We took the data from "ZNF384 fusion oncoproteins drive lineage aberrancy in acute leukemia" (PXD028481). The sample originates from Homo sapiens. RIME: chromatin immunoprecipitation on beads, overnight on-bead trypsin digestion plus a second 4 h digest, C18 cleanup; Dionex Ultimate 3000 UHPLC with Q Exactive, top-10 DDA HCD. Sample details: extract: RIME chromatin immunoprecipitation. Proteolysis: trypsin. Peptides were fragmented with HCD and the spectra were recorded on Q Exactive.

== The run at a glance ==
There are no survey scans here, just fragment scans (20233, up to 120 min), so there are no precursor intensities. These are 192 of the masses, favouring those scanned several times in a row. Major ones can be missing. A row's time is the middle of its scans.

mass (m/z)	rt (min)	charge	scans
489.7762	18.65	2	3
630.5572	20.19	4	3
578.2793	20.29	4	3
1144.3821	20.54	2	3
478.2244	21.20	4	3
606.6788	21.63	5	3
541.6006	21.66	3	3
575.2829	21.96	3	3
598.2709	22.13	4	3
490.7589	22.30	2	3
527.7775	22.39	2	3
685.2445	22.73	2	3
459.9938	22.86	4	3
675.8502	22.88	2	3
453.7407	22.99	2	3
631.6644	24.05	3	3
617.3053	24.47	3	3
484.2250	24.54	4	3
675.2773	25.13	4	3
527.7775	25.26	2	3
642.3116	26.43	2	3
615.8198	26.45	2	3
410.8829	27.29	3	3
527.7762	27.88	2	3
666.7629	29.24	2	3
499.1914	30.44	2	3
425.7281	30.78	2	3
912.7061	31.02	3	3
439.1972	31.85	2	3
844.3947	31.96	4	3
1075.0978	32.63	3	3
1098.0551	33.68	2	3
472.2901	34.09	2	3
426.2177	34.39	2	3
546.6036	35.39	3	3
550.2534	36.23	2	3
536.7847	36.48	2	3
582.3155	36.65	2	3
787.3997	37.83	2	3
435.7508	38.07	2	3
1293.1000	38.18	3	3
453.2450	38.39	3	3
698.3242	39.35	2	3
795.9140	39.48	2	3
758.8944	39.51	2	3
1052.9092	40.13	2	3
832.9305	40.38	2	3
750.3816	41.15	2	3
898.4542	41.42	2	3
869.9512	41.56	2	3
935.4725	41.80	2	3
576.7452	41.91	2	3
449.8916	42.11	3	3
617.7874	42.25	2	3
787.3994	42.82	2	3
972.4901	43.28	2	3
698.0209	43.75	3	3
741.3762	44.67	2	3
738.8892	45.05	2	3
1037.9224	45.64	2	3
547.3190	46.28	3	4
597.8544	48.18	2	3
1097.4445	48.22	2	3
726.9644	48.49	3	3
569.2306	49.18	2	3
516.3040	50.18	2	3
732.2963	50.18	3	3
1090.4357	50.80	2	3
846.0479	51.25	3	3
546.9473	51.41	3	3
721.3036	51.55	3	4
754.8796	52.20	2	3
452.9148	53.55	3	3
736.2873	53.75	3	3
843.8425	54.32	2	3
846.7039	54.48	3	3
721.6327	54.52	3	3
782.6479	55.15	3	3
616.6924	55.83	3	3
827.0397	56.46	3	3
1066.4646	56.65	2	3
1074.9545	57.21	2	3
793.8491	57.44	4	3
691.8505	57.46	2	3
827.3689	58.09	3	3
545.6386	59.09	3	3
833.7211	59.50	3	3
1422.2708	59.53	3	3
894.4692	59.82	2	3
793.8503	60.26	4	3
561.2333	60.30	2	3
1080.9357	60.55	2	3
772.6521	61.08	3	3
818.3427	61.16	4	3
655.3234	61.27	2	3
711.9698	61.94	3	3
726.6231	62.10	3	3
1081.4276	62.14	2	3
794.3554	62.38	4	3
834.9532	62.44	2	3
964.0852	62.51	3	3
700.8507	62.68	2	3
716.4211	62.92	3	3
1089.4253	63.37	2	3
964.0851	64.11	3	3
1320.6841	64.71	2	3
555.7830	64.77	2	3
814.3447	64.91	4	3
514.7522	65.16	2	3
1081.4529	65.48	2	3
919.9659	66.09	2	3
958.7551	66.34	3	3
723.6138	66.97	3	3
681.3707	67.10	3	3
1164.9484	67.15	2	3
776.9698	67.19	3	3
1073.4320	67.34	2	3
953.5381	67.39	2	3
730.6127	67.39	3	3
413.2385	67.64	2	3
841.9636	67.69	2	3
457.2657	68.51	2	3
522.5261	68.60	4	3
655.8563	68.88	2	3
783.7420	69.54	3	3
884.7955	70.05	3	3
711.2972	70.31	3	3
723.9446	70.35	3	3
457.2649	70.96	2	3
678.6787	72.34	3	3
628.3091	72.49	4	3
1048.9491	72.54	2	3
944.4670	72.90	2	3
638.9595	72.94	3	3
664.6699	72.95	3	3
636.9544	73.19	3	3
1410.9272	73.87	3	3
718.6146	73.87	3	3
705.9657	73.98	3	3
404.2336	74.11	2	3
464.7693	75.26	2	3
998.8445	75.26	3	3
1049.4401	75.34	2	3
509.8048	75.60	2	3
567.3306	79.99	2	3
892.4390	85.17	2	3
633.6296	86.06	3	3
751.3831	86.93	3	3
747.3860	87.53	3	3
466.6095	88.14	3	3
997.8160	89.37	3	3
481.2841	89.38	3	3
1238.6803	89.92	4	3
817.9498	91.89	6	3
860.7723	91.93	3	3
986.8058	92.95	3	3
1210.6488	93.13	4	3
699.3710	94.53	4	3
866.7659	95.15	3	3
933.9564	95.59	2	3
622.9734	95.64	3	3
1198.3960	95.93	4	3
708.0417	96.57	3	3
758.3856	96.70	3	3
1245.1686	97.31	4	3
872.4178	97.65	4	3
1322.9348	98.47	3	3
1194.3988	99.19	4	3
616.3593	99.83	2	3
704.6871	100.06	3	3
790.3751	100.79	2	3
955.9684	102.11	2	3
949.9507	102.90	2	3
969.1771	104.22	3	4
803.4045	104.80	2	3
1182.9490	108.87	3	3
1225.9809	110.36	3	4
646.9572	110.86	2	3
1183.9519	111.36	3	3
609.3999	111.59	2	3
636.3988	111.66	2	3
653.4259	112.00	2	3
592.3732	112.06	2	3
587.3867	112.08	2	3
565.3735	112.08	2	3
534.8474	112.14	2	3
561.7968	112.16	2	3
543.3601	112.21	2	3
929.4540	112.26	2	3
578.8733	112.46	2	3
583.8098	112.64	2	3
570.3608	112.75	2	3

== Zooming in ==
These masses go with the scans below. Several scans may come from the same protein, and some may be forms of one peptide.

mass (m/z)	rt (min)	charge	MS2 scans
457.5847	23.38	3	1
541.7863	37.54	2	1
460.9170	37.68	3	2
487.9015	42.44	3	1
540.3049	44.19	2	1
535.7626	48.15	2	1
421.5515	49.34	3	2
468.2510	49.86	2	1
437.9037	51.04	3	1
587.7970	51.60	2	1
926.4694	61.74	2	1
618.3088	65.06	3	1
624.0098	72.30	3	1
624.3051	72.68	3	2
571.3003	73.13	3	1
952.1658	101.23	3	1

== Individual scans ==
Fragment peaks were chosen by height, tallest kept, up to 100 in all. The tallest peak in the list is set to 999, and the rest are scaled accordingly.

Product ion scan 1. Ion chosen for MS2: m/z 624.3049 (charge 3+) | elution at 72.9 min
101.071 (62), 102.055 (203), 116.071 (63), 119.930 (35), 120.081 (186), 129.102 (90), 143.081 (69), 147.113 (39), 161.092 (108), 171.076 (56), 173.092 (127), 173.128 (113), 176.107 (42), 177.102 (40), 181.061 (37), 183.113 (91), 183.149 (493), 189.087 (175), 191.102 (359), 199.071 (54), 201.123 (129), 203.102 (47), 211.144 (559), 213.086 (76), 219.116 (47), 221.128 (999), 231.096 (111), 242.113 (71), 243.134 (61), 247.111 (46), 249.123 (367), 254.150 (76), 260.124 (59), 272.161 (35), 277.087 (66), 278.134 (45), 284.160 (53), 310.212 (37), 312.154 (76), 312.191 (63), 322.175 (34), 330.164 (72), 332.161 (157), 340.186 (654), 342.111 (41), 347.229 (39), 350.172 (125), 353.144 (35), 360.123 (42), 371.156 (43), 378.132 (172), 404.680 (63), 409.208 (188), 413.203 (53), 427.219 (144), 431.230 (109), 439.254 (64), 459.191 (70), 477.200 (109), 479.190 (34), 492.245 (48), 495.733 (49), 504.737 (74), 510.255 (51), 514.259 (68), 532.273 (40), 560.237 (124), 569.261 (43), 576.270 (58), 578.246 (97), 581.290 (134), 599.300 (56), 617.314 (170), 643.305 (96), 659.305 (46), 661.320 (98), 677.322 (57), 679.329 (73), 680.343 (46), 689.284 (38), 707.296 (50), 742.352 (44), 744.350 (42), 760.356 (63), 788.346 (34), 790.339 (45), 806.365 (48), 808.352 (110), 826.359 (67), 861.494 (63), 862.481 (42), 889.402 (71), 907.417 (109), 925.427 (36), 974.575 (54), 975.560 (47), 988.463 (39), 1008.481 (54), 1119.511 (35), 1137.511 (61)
Call: KDASSSPASTASSASSTSLK picked at isotope +1
Confidence: 25%
Protein: Transducin-like enhancer protein 1 (TLE1, Q04724), if the peptide is right
Explained peaks: 129.102 [y1-H2O] | 147.113 [y1] | 347.229 [y3] | 599.300 [y13^2+] | 659.305 [b15-H2O^2+] | 744.350 [b8]

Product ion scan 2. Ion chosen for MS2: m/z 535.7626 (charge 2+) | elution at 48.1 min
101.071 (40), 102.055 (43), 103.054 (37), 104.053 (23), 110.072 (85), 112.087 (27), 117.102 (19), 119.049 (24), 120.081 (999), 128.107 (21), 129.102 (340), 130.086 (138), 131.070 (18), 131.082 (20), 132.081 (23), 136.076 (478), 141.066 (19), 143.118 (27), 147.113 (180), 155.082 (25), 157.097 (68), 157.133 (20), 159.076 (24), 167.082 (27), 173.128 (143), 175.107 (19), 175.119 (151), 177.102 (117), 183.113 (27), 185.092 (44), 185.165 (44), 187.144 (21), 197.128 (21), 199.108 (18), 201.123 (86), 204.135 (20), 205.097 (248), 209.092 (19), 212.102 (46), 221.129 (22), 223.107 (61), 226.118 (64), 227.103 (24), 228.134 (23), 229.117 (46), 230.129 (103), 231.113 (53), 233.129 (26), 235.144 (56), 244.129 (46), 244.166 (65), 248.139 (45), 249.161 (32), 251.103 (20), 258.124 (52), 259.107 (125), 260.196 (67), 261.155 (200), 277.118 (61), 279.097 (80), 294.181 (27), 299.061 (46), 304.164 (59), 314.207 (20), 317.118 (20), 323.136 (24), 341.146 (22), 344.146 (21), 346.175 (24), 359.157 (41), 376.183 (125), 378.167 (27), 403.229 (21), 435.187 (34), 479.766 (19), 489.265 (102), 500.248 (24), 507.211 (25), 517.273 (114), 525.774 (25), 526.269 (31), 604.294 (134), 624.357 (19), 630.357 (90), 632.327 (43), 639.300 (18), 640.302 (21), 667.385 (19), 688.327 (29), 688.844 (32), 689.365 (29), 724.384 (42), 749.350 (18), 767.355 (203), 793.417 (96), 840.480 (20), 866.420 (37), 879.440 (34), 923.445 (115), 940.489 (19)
Call: FGVYDIDNK
Confidence: 99%
Protein: Copine-3 (CPNE3, O75131)
Explained peaks: 120.081 [imm F] | 129.102 [y1-H2O] | 130.086 [y1-NH3] | 136.076 [imm Y] | 147.113 [y1] | 157.097 [int GV] | 177.102 [a2] | 201.123 [int DI-CO] | 205.097 [b2] | 229.117 [int DI] | 244.129 [y2-NH3] | 251.103 [int YD-CO] | 261.155 [y2] | 279.097 [int YD] | 304.164 [b3] | 344.146 [int DID] | 359.157 [y3-NH3] | 376.183 [y3] | 378.167 [int VYD] | 435.187 [int GVYD] | 489.265 [y4] | 507.211 [int YDID] | 604.294 [y5] | 749.350 [y6-H2O] | 767.355 [y6] | 866.420 [y7] | 923.445 [y8]

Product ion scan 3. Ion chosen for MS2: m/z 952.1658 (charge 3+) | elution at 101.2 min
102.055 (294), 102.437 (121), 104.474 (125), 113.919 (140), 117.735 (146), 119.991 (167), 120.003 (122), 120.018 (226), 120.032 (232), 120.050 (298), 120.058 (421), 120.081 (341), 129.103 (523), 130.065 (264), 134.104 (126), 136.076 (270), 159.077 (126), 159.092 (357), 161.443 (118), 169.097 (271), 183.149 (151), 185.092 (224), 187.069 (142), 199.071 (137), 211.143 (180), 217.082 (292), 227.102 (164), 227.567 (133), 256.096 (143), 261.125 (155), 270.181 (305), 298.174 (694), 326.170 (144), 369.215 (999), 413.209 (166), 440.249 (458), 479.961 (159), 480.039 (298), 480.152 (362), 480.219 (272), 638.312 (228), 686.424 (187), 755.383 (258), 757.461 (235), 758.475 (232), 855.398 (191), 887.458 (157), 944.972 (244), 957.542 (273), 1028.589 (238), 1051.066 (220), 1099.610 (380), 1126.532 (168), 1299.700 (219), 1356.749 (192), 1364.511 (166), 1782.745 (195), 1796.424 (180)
Call: [Acetyl]-AAIAASEVLVDSAEEGSLAAAAELAAQKR
Confidence: 90%
Protein: Pre-mRNA-splicing factor SYF2 (SYF2, O95926)
Explained peaks: 102.055 [imm E] | 185.092 [b2] | 270.181 [a3] | 298.174 [b3] | 369.215 [b4] | 440.249 [b5] | 638.312 [b7-H2O] | 686.424 [y6] | 755.383 [b8] | 957.542 [y9] | 1028.589 [y10] | 1099.610 [y11] | 1356.749 [y14]

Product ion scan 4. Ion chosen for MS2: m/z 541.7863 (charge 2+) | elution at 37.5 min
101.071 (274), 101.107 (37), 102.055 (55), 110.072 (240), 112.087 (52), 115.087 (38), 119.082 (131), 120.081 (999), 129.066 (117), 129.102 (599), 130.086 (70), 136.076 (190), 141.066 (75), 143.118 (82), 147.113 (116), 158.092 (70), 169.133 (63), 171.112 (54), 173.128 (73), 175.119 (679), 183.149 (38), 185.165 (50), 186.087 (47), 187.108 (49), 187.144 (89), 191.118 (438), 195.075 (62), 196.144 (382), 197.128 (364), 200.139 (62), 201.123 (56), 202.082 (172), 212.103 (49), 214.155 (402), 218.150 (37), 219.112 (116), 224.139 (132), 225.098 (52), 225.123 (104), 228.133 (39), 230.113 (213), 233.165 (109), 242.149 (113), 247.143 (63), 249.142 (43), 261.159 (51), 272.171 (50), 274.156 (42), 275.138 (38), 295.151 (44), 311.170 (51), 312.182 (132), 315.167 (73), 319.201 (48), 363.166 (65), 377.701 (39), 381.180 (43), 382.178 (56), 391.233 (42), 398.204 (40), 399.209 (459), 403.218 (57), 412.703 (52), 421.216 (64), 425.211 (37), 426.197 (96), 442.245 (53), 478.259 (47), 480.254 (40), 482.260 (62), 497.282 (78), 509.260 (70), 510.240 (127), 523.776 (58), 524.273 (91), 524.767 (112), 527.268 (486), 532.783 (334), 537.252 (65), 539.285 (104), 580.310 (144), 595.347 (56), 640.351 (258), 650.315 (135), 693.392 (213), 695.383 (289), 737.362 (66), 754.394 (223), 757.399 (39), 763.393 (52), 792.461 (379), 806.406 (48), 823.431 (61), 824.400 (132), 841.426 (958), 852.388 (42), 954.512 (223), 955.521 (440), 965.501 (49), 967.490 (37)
Call: QLENLYFR
Confidence: 80%
Protein: FERM domain-containing protein 4A (FRMD4A, Q9P2Q2) (or a close relative), if the peptide is right
Explained peaks: 101.071 [a1] | 102.055 [imm E] | 112.087 [imm R-NH3] | 120.081 [imm F] | 136.076 [imm Y] | 158.092 [y1-NH3] | 175.119 [y1] | 214.155 [a2] | 224.139 [b2-H2O] | 225.123 [b2-NH3] | 242.149 [b2] | 412.703 [y6-NH3^2+] | 421.216 [y6^2+] | 532.783 [p-H2O^2+] | 580.310 [b5-H2O] | 824.400 [y6-NH3] | 841.426 [y6] | 954.512 [y7]

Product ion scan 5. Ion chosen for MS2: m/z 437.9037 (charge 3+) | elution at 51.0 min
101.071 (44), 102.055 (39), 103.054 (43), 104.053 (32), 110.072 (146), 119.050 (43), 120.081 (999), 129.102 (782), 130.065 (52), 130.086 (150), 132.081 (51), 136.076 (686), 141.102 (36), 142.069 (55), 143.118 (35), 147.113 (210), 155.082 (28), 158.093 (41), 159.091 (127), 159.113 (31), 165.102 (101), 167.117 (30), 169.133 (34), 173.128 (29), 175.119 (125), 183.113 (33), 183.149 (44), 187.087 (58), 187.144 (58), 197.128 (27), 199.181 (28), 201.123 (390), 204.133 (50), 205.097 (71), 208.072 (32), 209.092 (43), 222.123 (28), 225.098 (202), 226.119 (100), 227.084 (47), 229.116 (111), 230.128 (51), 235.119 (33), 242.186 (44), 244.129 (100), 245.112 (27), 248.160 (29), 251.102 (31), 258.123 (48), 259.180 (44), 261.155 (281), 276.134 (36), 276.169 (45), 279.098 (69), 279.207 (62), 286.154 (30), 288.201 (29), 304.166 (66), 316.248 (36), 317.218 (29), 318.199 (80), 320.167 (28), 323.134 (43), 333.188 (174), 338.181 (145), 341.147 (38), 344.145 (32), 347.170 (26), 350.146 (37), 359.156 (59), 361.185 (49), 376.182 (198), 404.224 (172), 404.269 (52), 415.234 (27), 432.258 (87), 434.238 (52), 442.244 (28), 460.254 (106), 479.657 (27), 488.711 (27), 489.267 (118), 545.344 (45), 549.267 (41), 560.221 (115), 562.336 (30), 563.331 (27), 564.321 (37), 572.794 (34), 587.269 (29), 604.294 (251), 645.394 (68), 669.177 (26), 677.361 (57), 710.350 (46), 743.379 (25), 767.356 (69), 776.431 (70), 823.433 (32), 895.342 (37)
Relative to scan 2, the neutral mass is about 241.18 Da heavier. The peaks in common include scan 2's y1, y2, y3, y4, y5 and y6. Shifted by that mass: scan 2's b3 to 545.344 (b5 here).
Call: LKFGVYDIDNK
Confidence: 99%
Protein: Copine-3 (CPNE3, O75131)
Explained peaks: 120.081 [imm F] | 129.102 [y1-H2O] | 130.086 [y1-NH3] | 136.076 [imm Y] | 147.113 [y1] | 242.186 [b2] | 244.129 [y2-NH3] | 261.155 [y2] | 304.166 [int FGV] | 344.145 [int DID] | 359.156 [y3-NH3] | 376.182 [y3] | 432.258 [int KFGV] | 460.254 [b8-NH3^2+] | 489.267 [y4] | 545.344 [b5] | 587.269 [y5-NH3] | 604.294 [y5] | 767.356 [y6] | 823.433 [b7]

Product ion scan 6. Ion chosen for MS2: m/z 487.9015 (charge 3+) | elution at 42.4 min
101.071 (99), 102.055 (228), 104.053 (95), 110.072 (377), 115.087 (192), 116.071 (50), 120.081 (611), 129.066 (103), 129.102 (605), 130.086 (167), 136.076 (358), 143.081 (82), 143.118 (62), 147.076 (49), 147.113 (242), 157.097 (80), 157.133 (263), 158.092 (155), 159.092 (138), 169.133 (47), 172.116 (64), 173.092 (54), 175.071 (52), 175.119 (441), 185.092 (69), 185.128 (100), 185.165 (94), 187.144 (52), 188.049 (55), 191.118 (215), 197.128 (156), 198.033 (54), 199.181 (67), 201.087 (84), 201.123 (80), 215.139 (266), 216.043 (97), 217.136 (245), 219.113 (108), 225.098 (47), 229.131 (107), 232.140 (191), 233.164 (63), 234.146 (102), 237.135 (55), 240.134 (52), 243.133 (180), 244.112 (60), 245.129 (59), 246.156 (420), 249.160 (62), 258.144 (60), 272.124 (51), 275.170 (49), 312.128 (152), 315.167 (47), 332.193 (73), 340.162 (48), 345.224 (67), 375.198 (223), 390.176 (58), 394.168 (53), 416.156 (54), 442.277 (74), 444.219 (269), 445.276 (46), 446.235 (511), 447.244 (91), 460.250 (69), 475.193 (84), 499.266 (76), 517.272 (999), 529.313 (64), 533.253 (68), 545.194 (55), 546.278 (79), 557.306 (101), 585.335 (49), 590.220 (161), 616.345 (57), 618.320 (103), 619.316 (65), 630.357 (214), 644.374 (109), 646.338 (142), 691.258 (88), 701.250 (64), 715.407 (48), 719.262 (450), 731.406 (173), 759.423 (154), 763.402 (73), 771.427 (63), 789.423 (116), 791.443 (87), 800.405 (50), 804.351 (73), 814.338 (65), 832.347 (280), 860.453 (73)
Call: SSHYDELLAAEAR
Confidence: 90%
Protein: Staphylococcal nuclease domain-containing protein 1 (SND1, Q7KZF4)
Explained peaks: 102.055 [imm E] | 110.072 [imm H] | 136.076 [imm Y] | 147.076 [a2] | 158.092 [y1-NH3] | 175.071 [b2] | 175.119 [y1] | 229.131 [y2-NH3] | 246.156 [y2] | 272.124 [int AAE] | 312.128 [b3] | 375.198 [y3] | 416.156 [int HYD] | 446.235 [y4] | 475.193 [b4] | 499.266 [y5-H2O] | 517.272 [y5] | 545.194 [int HYDE] | 590.220 [b5] | 630.357 [y6] | 701.250 [b6-H2O] | 719.262 [b6] | 804.351 [a7] | 814.338 [b7-H2O] | 832.347 [b7]

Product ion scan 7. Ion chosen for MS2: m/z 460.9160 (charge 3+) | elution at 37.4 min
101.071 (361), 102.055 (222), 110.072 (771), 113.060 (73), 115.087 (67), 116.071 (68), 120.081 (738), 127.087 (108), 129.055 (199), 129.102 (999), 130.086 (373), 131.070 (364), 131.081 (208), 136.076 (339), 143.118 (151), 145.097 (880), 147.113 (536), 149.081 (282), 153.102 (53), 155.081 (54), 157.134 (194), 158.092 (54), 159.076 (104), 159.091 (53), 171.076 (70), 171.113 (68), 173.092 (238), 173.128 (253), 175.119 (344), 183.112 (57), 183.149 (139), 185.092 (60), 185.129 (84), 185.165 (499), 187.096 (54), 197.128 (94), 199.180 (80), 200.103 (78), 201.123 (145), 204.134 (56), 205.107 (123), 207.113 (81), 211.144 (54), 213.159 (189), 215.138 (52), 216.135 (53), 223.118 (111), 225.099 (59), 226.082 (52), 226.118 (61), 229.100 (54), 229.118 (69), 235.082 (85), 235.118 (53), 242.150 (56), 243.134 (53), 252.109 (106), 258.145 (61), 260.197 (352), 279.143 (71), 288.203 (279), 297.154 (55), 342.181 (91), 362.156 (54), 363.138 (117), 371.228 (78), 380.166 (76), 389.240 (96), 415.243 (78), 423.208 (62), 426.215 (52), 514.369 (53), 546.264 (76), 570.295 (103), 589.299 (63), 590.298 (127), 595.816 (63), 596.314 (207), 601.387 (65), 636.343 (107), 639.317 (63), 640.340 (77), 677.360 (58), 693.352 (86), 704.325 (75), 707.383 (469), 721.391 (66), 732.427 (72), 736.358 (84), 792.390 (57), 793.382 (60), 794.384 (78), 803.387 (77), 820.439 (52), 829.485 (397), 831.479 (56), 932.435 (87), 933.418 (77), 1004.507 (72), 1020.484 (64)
Call: TAQNHPMLVELK
Confidence: 99%
Protein: U6 snRNA-associated Sm-like protein LSm4 (LSM4, Q9Y4Z0)
Explained peaks: 101.071 [imm Q] | 102.055 [imm E] | 110.072 [imm H] | 129.102 [y1-H2O] | 130.086 [y1-NH3] | 145.097 [a2] | 147.113 [y1] | 155.081 [b2-H2O] | 173.092 [b2] | 260.197 [y2] | 342.181 [int PML] | 371.228 [y3-H2O] | 380.166 [int QNH] | 389.240 [y3] | 415.243 [y7^2+] | 570.295 [int PMLVE] | 595.816 [y10-H2O^2+] | 596.314 [y10-NH3^2+] | 601.387 [y5] | 640.340 [y11^2+] | 732.427 [y6] | 829.485 [y7]

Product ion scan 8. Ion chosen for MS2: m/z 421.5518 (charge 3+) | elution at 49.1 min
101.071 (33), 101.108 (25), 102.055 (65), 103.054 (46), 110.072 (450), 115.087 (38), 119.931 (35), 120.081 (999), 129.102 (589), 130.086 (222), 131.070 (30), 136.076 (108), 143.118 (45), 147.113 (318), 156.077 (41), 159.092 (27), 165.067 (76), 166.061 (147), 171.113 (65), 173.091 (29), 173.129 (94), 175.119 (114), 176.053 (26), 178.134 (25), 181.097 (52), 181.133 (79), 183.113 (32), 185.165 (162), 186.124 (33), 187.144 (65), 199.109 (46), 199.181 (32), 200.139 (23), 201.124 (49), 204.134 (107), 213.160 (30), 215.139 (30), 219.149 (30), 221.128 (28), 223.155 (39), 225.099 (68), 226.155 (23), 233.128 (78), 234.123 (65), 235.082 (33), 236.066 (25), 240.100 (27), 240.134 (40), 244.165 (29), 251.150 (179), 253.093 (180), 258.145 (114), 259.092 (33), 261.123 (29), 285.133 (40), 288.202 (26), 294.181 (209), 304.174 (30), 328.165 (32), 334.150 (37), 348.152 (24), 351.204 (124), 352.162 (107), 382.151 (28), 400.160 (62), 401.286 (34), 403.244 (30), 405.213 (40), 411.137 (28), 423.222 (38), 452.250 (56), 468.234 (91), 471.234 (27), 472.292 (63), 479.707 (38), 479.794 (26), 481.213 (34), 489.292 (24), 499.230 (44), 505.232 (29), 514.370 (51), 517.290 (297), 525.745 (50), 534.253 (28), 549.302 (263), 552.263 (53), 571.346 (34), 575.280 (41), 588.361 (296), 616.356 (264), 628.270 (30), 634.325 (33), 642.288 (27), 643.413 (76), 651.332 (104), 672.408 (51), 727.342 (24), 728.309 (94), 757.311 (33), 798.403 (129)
Call: LVN[Deamidated]HFVEEFK
Confidence: 99%
Protein: Heat shock 70 kDa protein 1A (HSPA1A, P0DMV8)
Explained peaks: 101.108 [imm K] | 102.055 [imm E] | 110.072 [imm H] | 120.081 [imm F] | 129.102 [y1-H2O] | 130.086 [y1-NH3] | 147.113 [y1] | 185.165 [a2] | 213.160 [b2] | 233.128 [b4^2+] | 294.181 [y2] | 352.162 [int VN[Deamidated]H] | 400.160 [int N[Deamidated]HF] | 405.213 [y3-H2O] | 423.222 [y3] | 468.234 [y7^2+] | 499.230 [int VN[Deamidated]HF] | 505.232 [int FVEE] | 525.745 [y8^2+] | 534.253 [y4-H2O] | 552.263 [y4] | 575.280 [y9^2+] | 651.332 [y5] | 798.403 [y6]

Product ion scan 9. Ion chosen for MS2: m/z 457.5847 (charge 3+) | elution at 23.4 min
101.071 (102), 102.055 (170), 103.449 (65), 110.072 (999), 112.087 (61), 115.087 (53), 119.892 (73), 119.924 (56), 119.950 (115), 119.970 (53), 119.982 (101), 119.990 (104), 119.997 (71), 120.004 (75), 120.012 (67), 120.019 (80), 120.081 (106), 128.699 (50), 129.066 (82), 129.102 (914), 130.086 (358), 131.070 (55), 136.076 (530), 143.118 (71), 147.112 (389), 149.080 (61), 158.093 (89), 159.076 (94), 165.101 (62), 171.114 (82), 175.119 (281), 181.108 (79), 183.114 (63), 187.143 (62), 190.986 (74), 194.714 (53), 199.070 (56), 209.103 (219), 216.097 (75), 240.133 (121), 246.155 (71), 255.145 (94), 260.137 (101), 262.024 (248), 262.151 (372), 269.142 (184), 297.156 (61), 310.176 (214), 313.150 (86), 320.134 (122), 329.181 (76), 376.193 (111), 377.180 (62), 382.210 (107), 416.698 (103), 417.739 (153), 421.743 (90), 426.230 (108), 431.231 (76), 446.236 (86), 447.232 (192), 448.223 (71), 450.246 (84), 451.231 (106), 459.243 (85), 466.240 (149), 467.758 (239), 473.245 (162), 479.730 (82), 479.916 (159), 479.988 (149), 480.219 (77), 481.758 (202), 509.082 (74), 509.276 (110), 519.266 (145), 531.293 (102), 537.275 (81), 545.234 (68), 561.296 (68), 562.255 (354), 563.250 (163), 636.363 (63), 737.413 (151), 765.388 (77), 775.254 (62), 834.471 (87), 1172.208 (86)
Call: HAEKAPTNIVYK
Confidence: 99%
Protein: Replication protein A 32 kDa subunit (RPA2, P15927)
Explained peaks: 102.055 [imm E] | 110.072 [imm H] | 129.102 [y1-H2O] | 130.086 [y1-NH3] | 136.076 [imm Y] | 147.112 [y1] | 181.108 [a2] | 209.103 [b2] | 260.137 [b5-H2O^2+] | 269.142 [b5^2+] | 310.176 [y2] | 313.150 [int PTN] | 320.134 [b3-H2O] | 329.181 [int AEK] | 416.698 [b8-NH3^2+] | 417.739 [y7^2+] | 466.240 [b4] | 473.245 [b9-NH3^2+] | 481.758 [b9^2+] | 519.266 [b5-H2O] | 531.293 [b10^2+] | 537.275 [b5] | 737.413 [y6] | 834.471 [y7]

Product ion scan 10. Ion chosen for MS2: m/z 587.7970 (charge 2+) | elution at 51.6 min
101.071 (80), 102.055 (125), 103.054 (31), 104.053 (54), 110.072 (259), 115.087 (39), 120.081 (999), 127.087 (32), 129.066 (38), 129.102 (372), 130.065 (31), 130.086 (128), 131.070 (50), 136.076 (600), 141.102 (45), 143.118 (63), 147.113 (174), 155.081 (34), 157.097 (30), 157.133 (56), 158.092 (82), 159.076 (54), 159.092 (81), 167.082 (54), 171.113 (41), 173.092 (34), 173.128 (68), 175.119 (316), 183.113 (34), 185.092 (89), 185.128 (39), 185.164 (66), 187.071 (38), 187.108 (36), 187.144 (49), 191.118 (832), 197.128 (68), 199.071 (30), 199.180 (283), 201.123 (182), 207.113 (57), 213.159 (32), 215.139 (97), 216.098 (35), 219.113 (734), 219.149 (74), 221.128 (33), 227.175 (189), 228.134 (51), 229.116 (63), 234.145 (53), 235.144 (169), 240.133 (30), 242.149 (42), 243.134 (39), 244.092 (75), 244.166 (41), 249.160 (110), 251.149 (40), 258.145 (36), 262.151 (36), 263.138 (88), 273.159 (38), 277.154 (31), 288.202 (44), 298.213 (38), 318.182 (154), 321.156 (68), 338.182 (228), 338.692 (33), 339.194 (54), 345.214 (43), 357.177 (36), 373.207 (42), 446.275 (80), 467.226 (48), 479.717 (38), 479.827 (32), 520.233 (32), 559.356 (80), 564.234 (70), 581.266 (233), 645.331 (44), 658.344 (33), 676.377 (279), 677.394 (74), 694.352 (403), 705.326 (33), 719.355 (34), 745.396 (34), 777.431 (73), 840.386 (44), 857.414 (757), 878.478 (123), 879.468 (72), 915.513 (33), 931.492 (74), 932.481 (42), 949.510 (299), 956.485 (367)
Call: AFVYINEYR
Confidence: 99%
Protein: Histone-lysine N-methyltransferase SUV39H1 (SUV39H1, O43463)
Explained peaks: 102.055 [imm E] | 120.081 [imm F] | 136.076 [imm Y] | 158.092 [y1-NH3] | 175.119 [y1] | 191.118 [a2] | 216.098 [int NE-CO] | 219.113 [b2] | 228.134 [int IN] | 235.144 [int VY-CO] | 244.092 [int NE] | 249.160 [int YI-CO] | 263.138 [int VY] | 277.154 [int YI] | 318.182 [b3] | 321.156 [y2-NH3] | 338.182 [y2] | 357.177 [int INE] | 467.226 [y3] | 581.266 [y4] | 694.352 [y5] | 840.386 [y6-NH3] | 857.414 [y6] | 956.485 [y7]

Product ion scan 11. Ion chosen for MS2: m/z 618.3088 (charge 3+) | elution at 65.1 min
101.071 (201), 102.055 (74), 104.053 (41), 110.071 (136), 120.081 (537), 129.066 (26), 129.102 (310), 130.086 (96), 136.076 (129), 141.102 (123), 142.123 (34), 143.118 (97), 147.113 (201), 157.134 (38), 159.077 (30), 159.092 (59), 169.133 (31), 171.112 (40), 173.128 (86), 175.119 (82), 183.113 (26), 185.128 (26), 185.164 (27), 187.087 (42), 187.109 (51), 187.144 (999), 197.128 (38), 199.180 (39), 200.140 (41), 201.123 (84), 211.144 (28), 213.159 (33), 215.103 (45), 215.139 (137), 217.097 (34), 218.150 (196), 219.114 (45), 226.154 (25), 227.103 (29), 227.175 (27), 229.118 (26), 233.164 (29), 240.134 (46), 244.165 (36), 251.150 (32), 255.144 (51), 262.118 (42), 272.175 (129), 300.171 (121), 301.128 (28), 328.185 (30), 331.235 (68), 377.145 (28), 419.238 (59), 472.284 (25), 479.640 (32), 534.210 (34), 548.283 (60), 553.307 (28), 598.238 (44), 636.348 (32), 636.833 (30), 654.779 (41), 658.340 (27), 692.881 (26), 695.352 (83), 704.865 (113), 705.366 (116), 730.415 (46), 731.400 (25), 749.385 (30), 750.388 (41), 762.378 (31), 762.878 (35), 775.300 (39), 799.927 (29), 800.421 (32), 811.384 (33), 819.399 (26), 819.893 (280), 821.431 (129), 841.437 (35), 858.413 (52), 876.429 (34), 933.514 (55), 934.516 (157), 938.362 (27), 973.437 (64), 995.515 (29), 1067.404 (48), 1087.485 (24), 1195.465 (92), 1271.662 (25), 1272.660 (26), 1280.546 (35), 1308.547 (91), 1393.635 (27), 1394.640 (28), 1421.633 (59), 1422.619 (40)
Call: TLN[Deamidated]DMRQEYEQLIAK
Confidence: 90%
Alternative assignments: TLNDMRQEYEQ[Deamidated]LIAK (confidence 5%)
The site of the modification is ambiguous.
Protein: Keratin, type I cytoskeletal 9 (KRT9, P35527) (or a close relative), a common contaminant
Explained peaks for the leading candidate: 101.071 [imm Q] | 102.055 [imm E] | 104.053 [imm M] | 129.102 [y1-H2O] | 130.086 [y1-NH3] | 136.076 [imm Y] | 147.113 [y1] | 187.144 [a2] | 197.128 [b2-H2O] | 200.140 [y2-H2O] | 201.123 [y2-NH3] | 215.139 [b2] | 218.150 [y2] | 331.235 [y3] | 704.865 [y11^2+] | 705.366 [y11^2+ isotope] | 762.378 [y12^2+] | 762.878 [y12^2+ isotope] | 811.384 [y13-NH3^2+] | 819.893 [y13^2+] | 876.429 [y14^2+]

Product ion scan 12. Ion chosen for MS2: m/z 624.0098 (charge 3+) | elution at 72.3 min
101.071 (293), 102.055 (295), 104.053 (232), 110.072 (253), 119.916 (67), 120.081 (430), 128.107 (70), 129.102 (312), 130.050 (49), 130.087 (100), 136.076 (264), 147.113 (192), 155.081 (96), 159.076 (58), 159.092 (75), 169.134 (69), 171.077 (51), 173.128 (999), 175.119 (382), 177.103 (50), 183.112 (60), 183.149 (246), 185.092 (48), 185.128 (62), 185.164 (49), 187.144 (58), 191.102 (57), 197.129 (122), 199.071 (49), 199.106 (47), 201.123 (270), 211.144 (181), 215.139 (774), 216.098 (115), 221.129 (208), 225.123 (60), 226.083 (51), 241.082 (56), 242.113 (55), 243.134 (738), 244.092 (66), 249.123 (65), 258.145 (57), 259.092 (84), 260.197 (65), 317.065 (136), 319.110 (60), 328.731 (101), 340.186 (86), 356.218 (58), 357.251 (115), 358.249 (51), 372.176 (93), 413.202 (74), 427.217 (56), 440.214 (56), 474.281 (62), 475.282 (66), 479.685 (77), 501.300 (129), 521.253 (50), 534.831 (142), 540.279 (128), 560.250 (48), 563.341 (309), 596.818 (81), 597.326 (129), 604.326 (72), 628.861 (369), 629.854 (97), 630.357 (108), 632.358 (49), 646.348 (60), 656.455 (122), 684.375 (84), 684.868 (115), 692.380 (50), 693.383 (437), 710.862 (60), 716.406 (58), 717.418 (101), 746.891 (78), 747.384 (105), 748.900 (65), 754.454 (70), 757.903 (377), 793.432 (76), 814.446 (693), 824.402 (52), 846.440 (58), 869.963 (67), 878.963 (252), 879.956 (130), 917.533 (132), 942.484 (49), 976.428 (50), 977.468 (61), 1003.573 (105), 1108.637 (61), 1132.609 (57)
Call: IELEEMGPSLDLVLRR
Confidence: 99%
Protein: Ribosome production factor 2 homolog (RPF2, Q9H7B2)
Explained peaks: 102.055 [imm E] | 104.053 [imm M] | 175.119 [y1] | 215.139 [a2] | 225.123 [b2-H2O] | 242.113 [int GPS] | 243.134 [b2] | 328.731 [y5^2+] | 356.218 [b3] | 372.176 [int ELE] | 413.202 [int PSLD] | 534.831 [y9^2+] | 563.341 [y10^2+] | 628.861 [y11^2+] | 656.455 [y5] | 684.375 [y12-H2O^2+] | 684.868 [y12-NH3^2+] | 693.383 [y12^2+] | 748.900 [y13-H2O^2+] | 754.454 [y6-NH3] | 757.903 [y13^2+] | 814.446 [y14^2+] | 869.963 [y15-H2O^2+] | 878.963 [y15^2+] | 1108.637 [y10-NH3]

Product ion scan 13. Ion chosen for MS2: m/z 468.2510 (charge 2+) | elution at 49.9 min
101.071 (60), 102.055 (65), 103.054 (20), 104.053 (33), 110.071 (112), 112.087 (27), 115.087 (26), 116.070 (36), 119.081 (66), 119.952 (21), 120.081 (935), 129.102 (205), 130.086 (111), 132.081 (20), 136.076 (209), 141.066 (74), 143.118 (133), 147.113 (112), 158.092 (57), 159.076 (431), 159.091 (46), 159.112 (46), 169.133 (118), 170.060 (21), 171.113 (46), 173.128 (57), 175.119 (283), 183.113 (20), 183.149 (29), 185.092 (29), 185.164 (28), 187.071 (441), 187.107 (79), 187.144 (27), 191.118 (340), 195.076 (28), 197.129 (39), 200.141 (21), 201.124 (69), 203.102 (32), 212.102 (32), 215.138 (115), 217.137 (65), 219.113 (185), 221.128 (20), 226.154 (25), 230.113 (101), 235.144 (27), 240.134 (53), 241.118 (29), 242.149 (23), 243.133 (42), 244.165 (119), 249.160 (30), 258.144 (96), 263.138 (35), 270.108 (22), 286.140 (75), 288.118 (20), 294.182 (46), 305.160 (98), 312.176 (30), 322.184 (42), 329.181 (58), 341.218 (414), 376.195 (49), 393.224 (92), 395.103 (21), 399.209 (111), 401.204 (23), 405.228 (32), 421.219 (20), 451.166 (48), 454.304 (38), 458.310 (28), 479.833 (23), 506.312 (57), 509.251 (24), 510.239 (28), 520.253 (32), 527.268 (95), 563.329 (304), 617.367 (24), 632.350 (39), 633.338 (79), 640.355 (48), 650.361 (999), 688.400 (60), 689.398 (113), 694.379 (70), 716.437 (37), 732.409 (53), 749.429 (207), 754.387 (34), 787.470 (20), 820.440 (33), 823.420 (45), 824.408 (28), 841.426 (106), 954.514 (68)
Call: DAVSGLAFR
Confidence: 99%
Protein: U3 small nucleolar RNA-interacting protein 2 (RRP9, O43818)
Explained peaks: 112.087 [imm R-NH3] | 120.081 [imm F] | 143.118 [int AV-CO] | 158.092 [y1-NH3] | 159.076 [a2] | 159.112 [int VS-CO] | 171.113 [int AV] | 175.119 [y1] | 187.071 [b2] | 187.107 [int VS] | 191.118 [int AF-CO] | 219.113 [int AF] | 242.149 [int GLA] | 258.144 [a3] | 286.140 [b3] | 305.160 [y2-NH3] | 322.184 [y2] | 329.181 [int SGLA] | 376.195 [y3-NH3] | 393.224 [y3] | 506.312 [y4] | 563.329 [y5] | 632.350 [y6-H2O] | 633.338 [y6-NH3] | 650.361 [y6] | 732.409 [y7-NH3] | 749.429 [y7]

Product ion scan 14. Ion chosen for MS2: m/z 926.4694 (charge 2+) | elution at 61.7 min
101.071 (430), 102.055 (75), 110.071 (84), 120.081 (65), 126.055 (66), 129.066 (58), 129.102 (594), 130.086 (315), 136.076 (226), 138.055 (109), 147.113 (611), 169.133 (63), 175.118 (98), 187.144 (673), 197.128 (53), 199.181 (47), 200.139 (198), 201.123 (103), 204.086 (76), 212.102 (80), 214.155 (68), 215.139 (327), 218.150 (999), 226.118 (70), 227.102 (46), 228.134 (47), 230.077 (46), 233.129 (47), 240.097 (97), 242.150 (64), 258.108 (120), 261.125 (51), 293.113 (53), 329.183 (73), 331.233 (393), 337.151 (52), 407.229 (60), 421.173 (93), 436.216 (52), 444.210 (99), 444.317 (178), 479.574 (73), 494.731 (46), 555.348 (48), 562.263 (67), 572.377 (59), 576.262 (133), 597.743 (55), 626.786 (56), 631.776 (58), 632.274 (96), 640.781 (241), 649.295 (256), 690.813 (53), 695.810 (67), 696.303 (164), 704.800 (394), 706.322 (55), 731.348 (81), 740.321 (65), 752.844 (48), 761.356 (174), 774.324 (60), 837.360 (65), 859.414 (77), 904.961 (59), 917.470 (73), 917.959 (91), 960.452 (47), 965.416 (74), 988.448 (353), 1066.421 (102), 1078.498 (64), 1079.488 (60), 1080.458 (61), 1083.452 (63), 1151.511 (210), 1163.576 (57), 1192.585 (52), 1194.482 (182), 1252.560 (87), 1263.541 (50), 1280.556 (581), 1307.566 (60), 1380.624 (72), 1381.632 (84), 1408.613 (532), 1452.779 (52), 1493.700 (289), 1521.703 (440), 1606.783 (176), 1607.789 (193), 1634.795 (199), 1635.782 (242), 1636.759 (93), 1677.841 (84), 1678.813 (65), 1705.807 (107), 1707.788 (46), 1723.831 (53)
Relative to scan 11, this peptide measures about 0.98 Da lighter. The peaks in common include that scan's b2, y1, y2 and y3.
Call: TLNDMRQEYEQLIAK
Confidence: 99%
Protein: Keratin, type I cytoskeletal 9 (KRT9, P35527) (or a close relative), a common contaminant
Explained peaks: 101.071 [imm Q] | 102.055 [imm E] | 129.102 [y1-H2O] | 130.086 [y1-NH3] | 136.076 [imm Y] | 147.113 [y1] | 187.144 [a2] | 197.128 [b2-H2O] | 200.139 [y2-H2O] | 201.123 [y2-NH3] | 214.155 [int QL-CO] | 215.139 [b2] | 218.150 [y2] | 228.134 [int LN] | 230.077 [int ND] | 240.097 [int QE-H2O] | 242.150 [int QL] | 258.108 [int QE] | 293.113 [int EY] | 329.183 [b3] | 331.233 [y3] | 421.173 [int QEY] | 444.210 [b4] | 444.317 [y4] | 494.731 [b8^2+] | 555.348 [y5-NH3] | 572.377 [y5] | 576.262 [b9^2+] | 631.776 [b10-H2O^2+] | 632.274 [b10-NH3^2+] | 640.781 [b10^2+] | 695.810 [b11-H2O^2+] | 696.303 [b11-NH3^2+] | 704.800 [b11^2+] | 731.348 [b6] | 752.844 [b12-NH3^2+] | 761.356 [b12^2+] | 859.414 [b7] | 917.470 [p-H2O^2+] | 917.959 [p-NH3^2+] | 960.452 [a8] | 988.448 [b8] | 1151.511 [b9] | 1252.560 [a10] | 1263.541 [b10-NH3] | 1280.556 [b10] | 1380.624 [a11] | 1381.632 [a11 isotope] | 1408.613 [b11] | 1493.700 [a12] | 1521.703 [b12] | 1606.783 [a13] | 1607.789 [a13 isotope] | 1634.795 [b13] | 1705.807 [b14]

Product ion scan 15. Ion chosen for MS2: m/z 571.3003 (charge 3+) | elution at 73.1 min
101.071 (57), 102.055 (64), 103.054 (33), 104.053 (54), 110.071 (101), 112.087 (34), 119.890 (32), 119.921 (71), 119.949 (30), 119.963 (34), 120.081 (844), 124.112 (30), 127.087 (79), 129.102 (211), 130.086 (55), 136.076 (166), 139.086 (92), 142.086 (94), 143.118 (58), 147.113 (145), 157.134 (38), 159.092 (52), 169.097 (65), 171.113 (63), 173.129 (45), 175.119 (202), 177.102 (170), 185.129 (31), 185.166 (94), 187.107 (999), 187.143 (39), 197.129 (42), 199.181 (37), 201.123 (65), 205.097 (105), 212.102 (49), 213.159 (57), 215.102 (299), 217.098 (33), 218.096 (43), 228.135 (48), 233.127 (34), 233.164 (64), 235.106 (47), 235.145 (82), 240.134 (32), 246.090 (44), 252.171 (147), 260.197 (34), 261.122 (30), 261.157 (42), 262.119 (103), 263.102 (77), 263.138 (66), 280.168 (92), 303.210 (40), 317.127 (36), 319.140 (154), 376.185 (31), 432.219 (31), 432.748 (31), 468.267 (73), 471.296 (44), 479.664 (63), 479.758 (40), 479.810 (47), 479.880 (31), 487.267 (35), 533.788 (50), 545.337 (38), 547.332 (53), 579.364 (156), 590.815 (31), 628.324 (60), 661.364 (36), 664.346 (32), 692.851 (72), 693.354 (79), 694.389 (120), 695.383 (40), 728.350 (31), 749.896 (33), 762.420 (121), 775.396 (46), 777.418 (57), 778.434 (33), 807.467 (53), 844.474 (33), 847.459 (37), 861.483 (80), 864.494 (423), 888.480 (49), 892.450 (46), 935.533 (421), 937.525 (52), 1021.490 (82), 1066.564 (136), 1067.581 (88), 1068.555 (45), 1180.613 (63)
Call: DVIGFNMAGLDYLKR
Confidence: 99%
Protein: WD repeat-containing protein 3 (WDR3, Q9UNX4)
Explained peaks: 104.053 [imm M] | 112.087 [imm R-NH3] | 120.081 [imm F] | 136.076 [imm Y] | 143.118 [int IG-CO] | 171.113 [int IG] | 175.119 [y1] | 177.102 [int GF-CO] | 185.166 [int VI-CO] | 187.107 [a2] | 205.097 [int GF] | 213.159 [int VI] | 215.102 [b2] | 218.096 [int NM-CO] | 246.090 [int NM] | 262.119 [int FN] | 303.210 [y2] | 317.127 [int NMA] | 319.140 [int GFN] | 432.748 [y7^2+] | 468.267 [y8^2+] | 533.788 [y9^2+] | 579.364 [y4] | 590.815 [y10^2+] | 664.346 [y11^2+] | 692.851 [y12^2+] | 693.354 [y12^2+ isotope] | 694.389 [y5] | 807.467 [y6] | 847.459 [y7-NH3] | 864.494 [y7] | 935.533 [y8] | 1066.564 [y9] | 1180.613 [y10]

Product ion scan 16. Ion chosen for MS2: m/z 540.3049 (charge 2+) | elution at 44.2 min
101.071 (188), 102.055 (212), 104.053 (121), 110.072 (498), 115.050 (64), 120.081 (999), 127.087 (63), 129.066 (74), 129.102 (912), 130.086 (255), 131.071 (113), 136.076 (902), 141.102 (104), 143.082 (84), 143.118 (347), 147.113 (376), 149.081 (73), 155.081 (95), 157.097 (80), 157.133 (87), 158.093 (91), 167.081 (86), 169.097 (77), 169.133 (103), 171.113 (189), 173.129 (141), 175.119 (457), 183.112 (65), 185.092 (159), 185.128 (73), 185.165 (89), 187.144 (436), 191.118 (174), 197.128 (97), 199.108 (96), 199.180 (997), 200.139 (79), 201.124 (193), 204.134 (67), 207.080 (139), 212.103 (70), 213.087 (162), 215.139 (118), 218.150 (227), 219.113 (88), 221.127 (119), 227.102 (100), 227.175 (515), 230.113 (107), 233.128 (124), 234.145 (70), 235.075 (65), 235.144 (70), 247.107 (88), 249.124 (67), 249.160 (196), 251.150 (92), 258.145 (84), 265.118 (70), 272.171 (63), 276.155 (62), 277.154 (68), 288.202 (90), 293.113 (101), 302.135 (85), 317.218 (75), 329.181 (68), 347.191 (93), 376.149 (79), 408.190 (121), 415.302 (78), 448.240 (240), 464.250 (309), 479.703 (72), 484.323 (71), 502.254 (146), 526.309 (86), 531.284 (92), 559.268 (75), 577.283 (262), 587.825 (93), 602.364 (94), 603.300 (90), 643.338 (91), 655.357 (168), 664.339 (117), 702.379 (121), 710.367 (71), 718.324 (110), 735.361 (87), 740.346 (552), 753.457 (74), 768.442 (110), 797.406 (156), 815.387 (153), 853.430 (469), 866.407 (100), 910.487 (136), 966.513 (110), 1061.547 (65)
Call: LLIYETEAK
Confidence: 99%
Protein: RNA-binding protein 25 (RBM25, P49756)
Explained peaks: 102.055 [imm E] | 129.102 [y1-H2O] | 130.086 [y1-NH3] | 136.076 [imm Y] | 147.113 [y1] | 199.180 [a2] | 200.139 [y2-H2O] | 201.124 [y2-NH3] | 218.150 [y2] | 227.175 [b2] | 302.135 [int TEA] | 329.181 [y3-H2O] | 347.191 [y3] | 448.240 [y4] | 559.268 [y5-H2O] | 577.283 [y5] | 740.346 [y6] | 853.430 [y7] | 966.513 [y8]

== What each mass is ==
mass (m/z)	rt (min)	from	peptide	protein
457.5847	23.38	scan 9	HAEKAPTNIVYK	RPA2
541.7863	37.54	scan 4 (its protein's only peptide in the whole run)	QLENLYFR (uncertain)	FRMD4A (or a close relative), if the peptide is right (rests on one peptide)
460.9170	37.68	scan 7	TAQNHPMLVELK	LSM4
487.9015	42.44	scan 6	SSHYDELLAAEAR	SND1
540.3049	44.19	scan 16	LLIYETEAK	RBM25
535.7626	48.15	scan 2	FGVYDIDNK	CPNE3
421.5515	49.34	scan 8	LVN[Deamidated]HFVEEFK	HSPA1A
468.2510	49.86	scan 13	DAVSGLAFR	RRP9
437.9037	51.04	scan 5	LKFGVYDIDNK	CPNE3
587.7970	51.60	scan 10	AFVYINEYR	SUV39H1
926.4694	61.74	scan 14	TLNDMRQEYEQLIAK	KRT9 (or a close relative), a contaminant
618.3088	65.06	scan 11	TLN[Deamidated]DMRQEYEQLIAK (site uncertain)	KRT9 (or a close relative), a contaminant
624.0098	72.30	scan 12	IELEEMGPSLDLVLRR	RPF2
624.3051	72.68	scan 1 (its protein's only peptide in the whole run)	KDASSSPASTASSASSTSLK picked at isotope +1 (only a guess)	TLE1, if the peptide is right (rests on one peptide)
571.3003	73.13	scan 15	DVIGFNMAGLDYLKR	WDR3
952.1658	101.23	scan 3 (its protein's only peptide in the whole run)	[Acetyl]-AAIAASEVLVDSAEEGSLAAAAELAAQKR	SYF2 (rests on one peptide)

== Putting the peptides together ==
- Scans 2 and 5: 2 peptides of Copine-3 (CPNE3, O75131). These scans cover residues 75-85 of its 537 residues.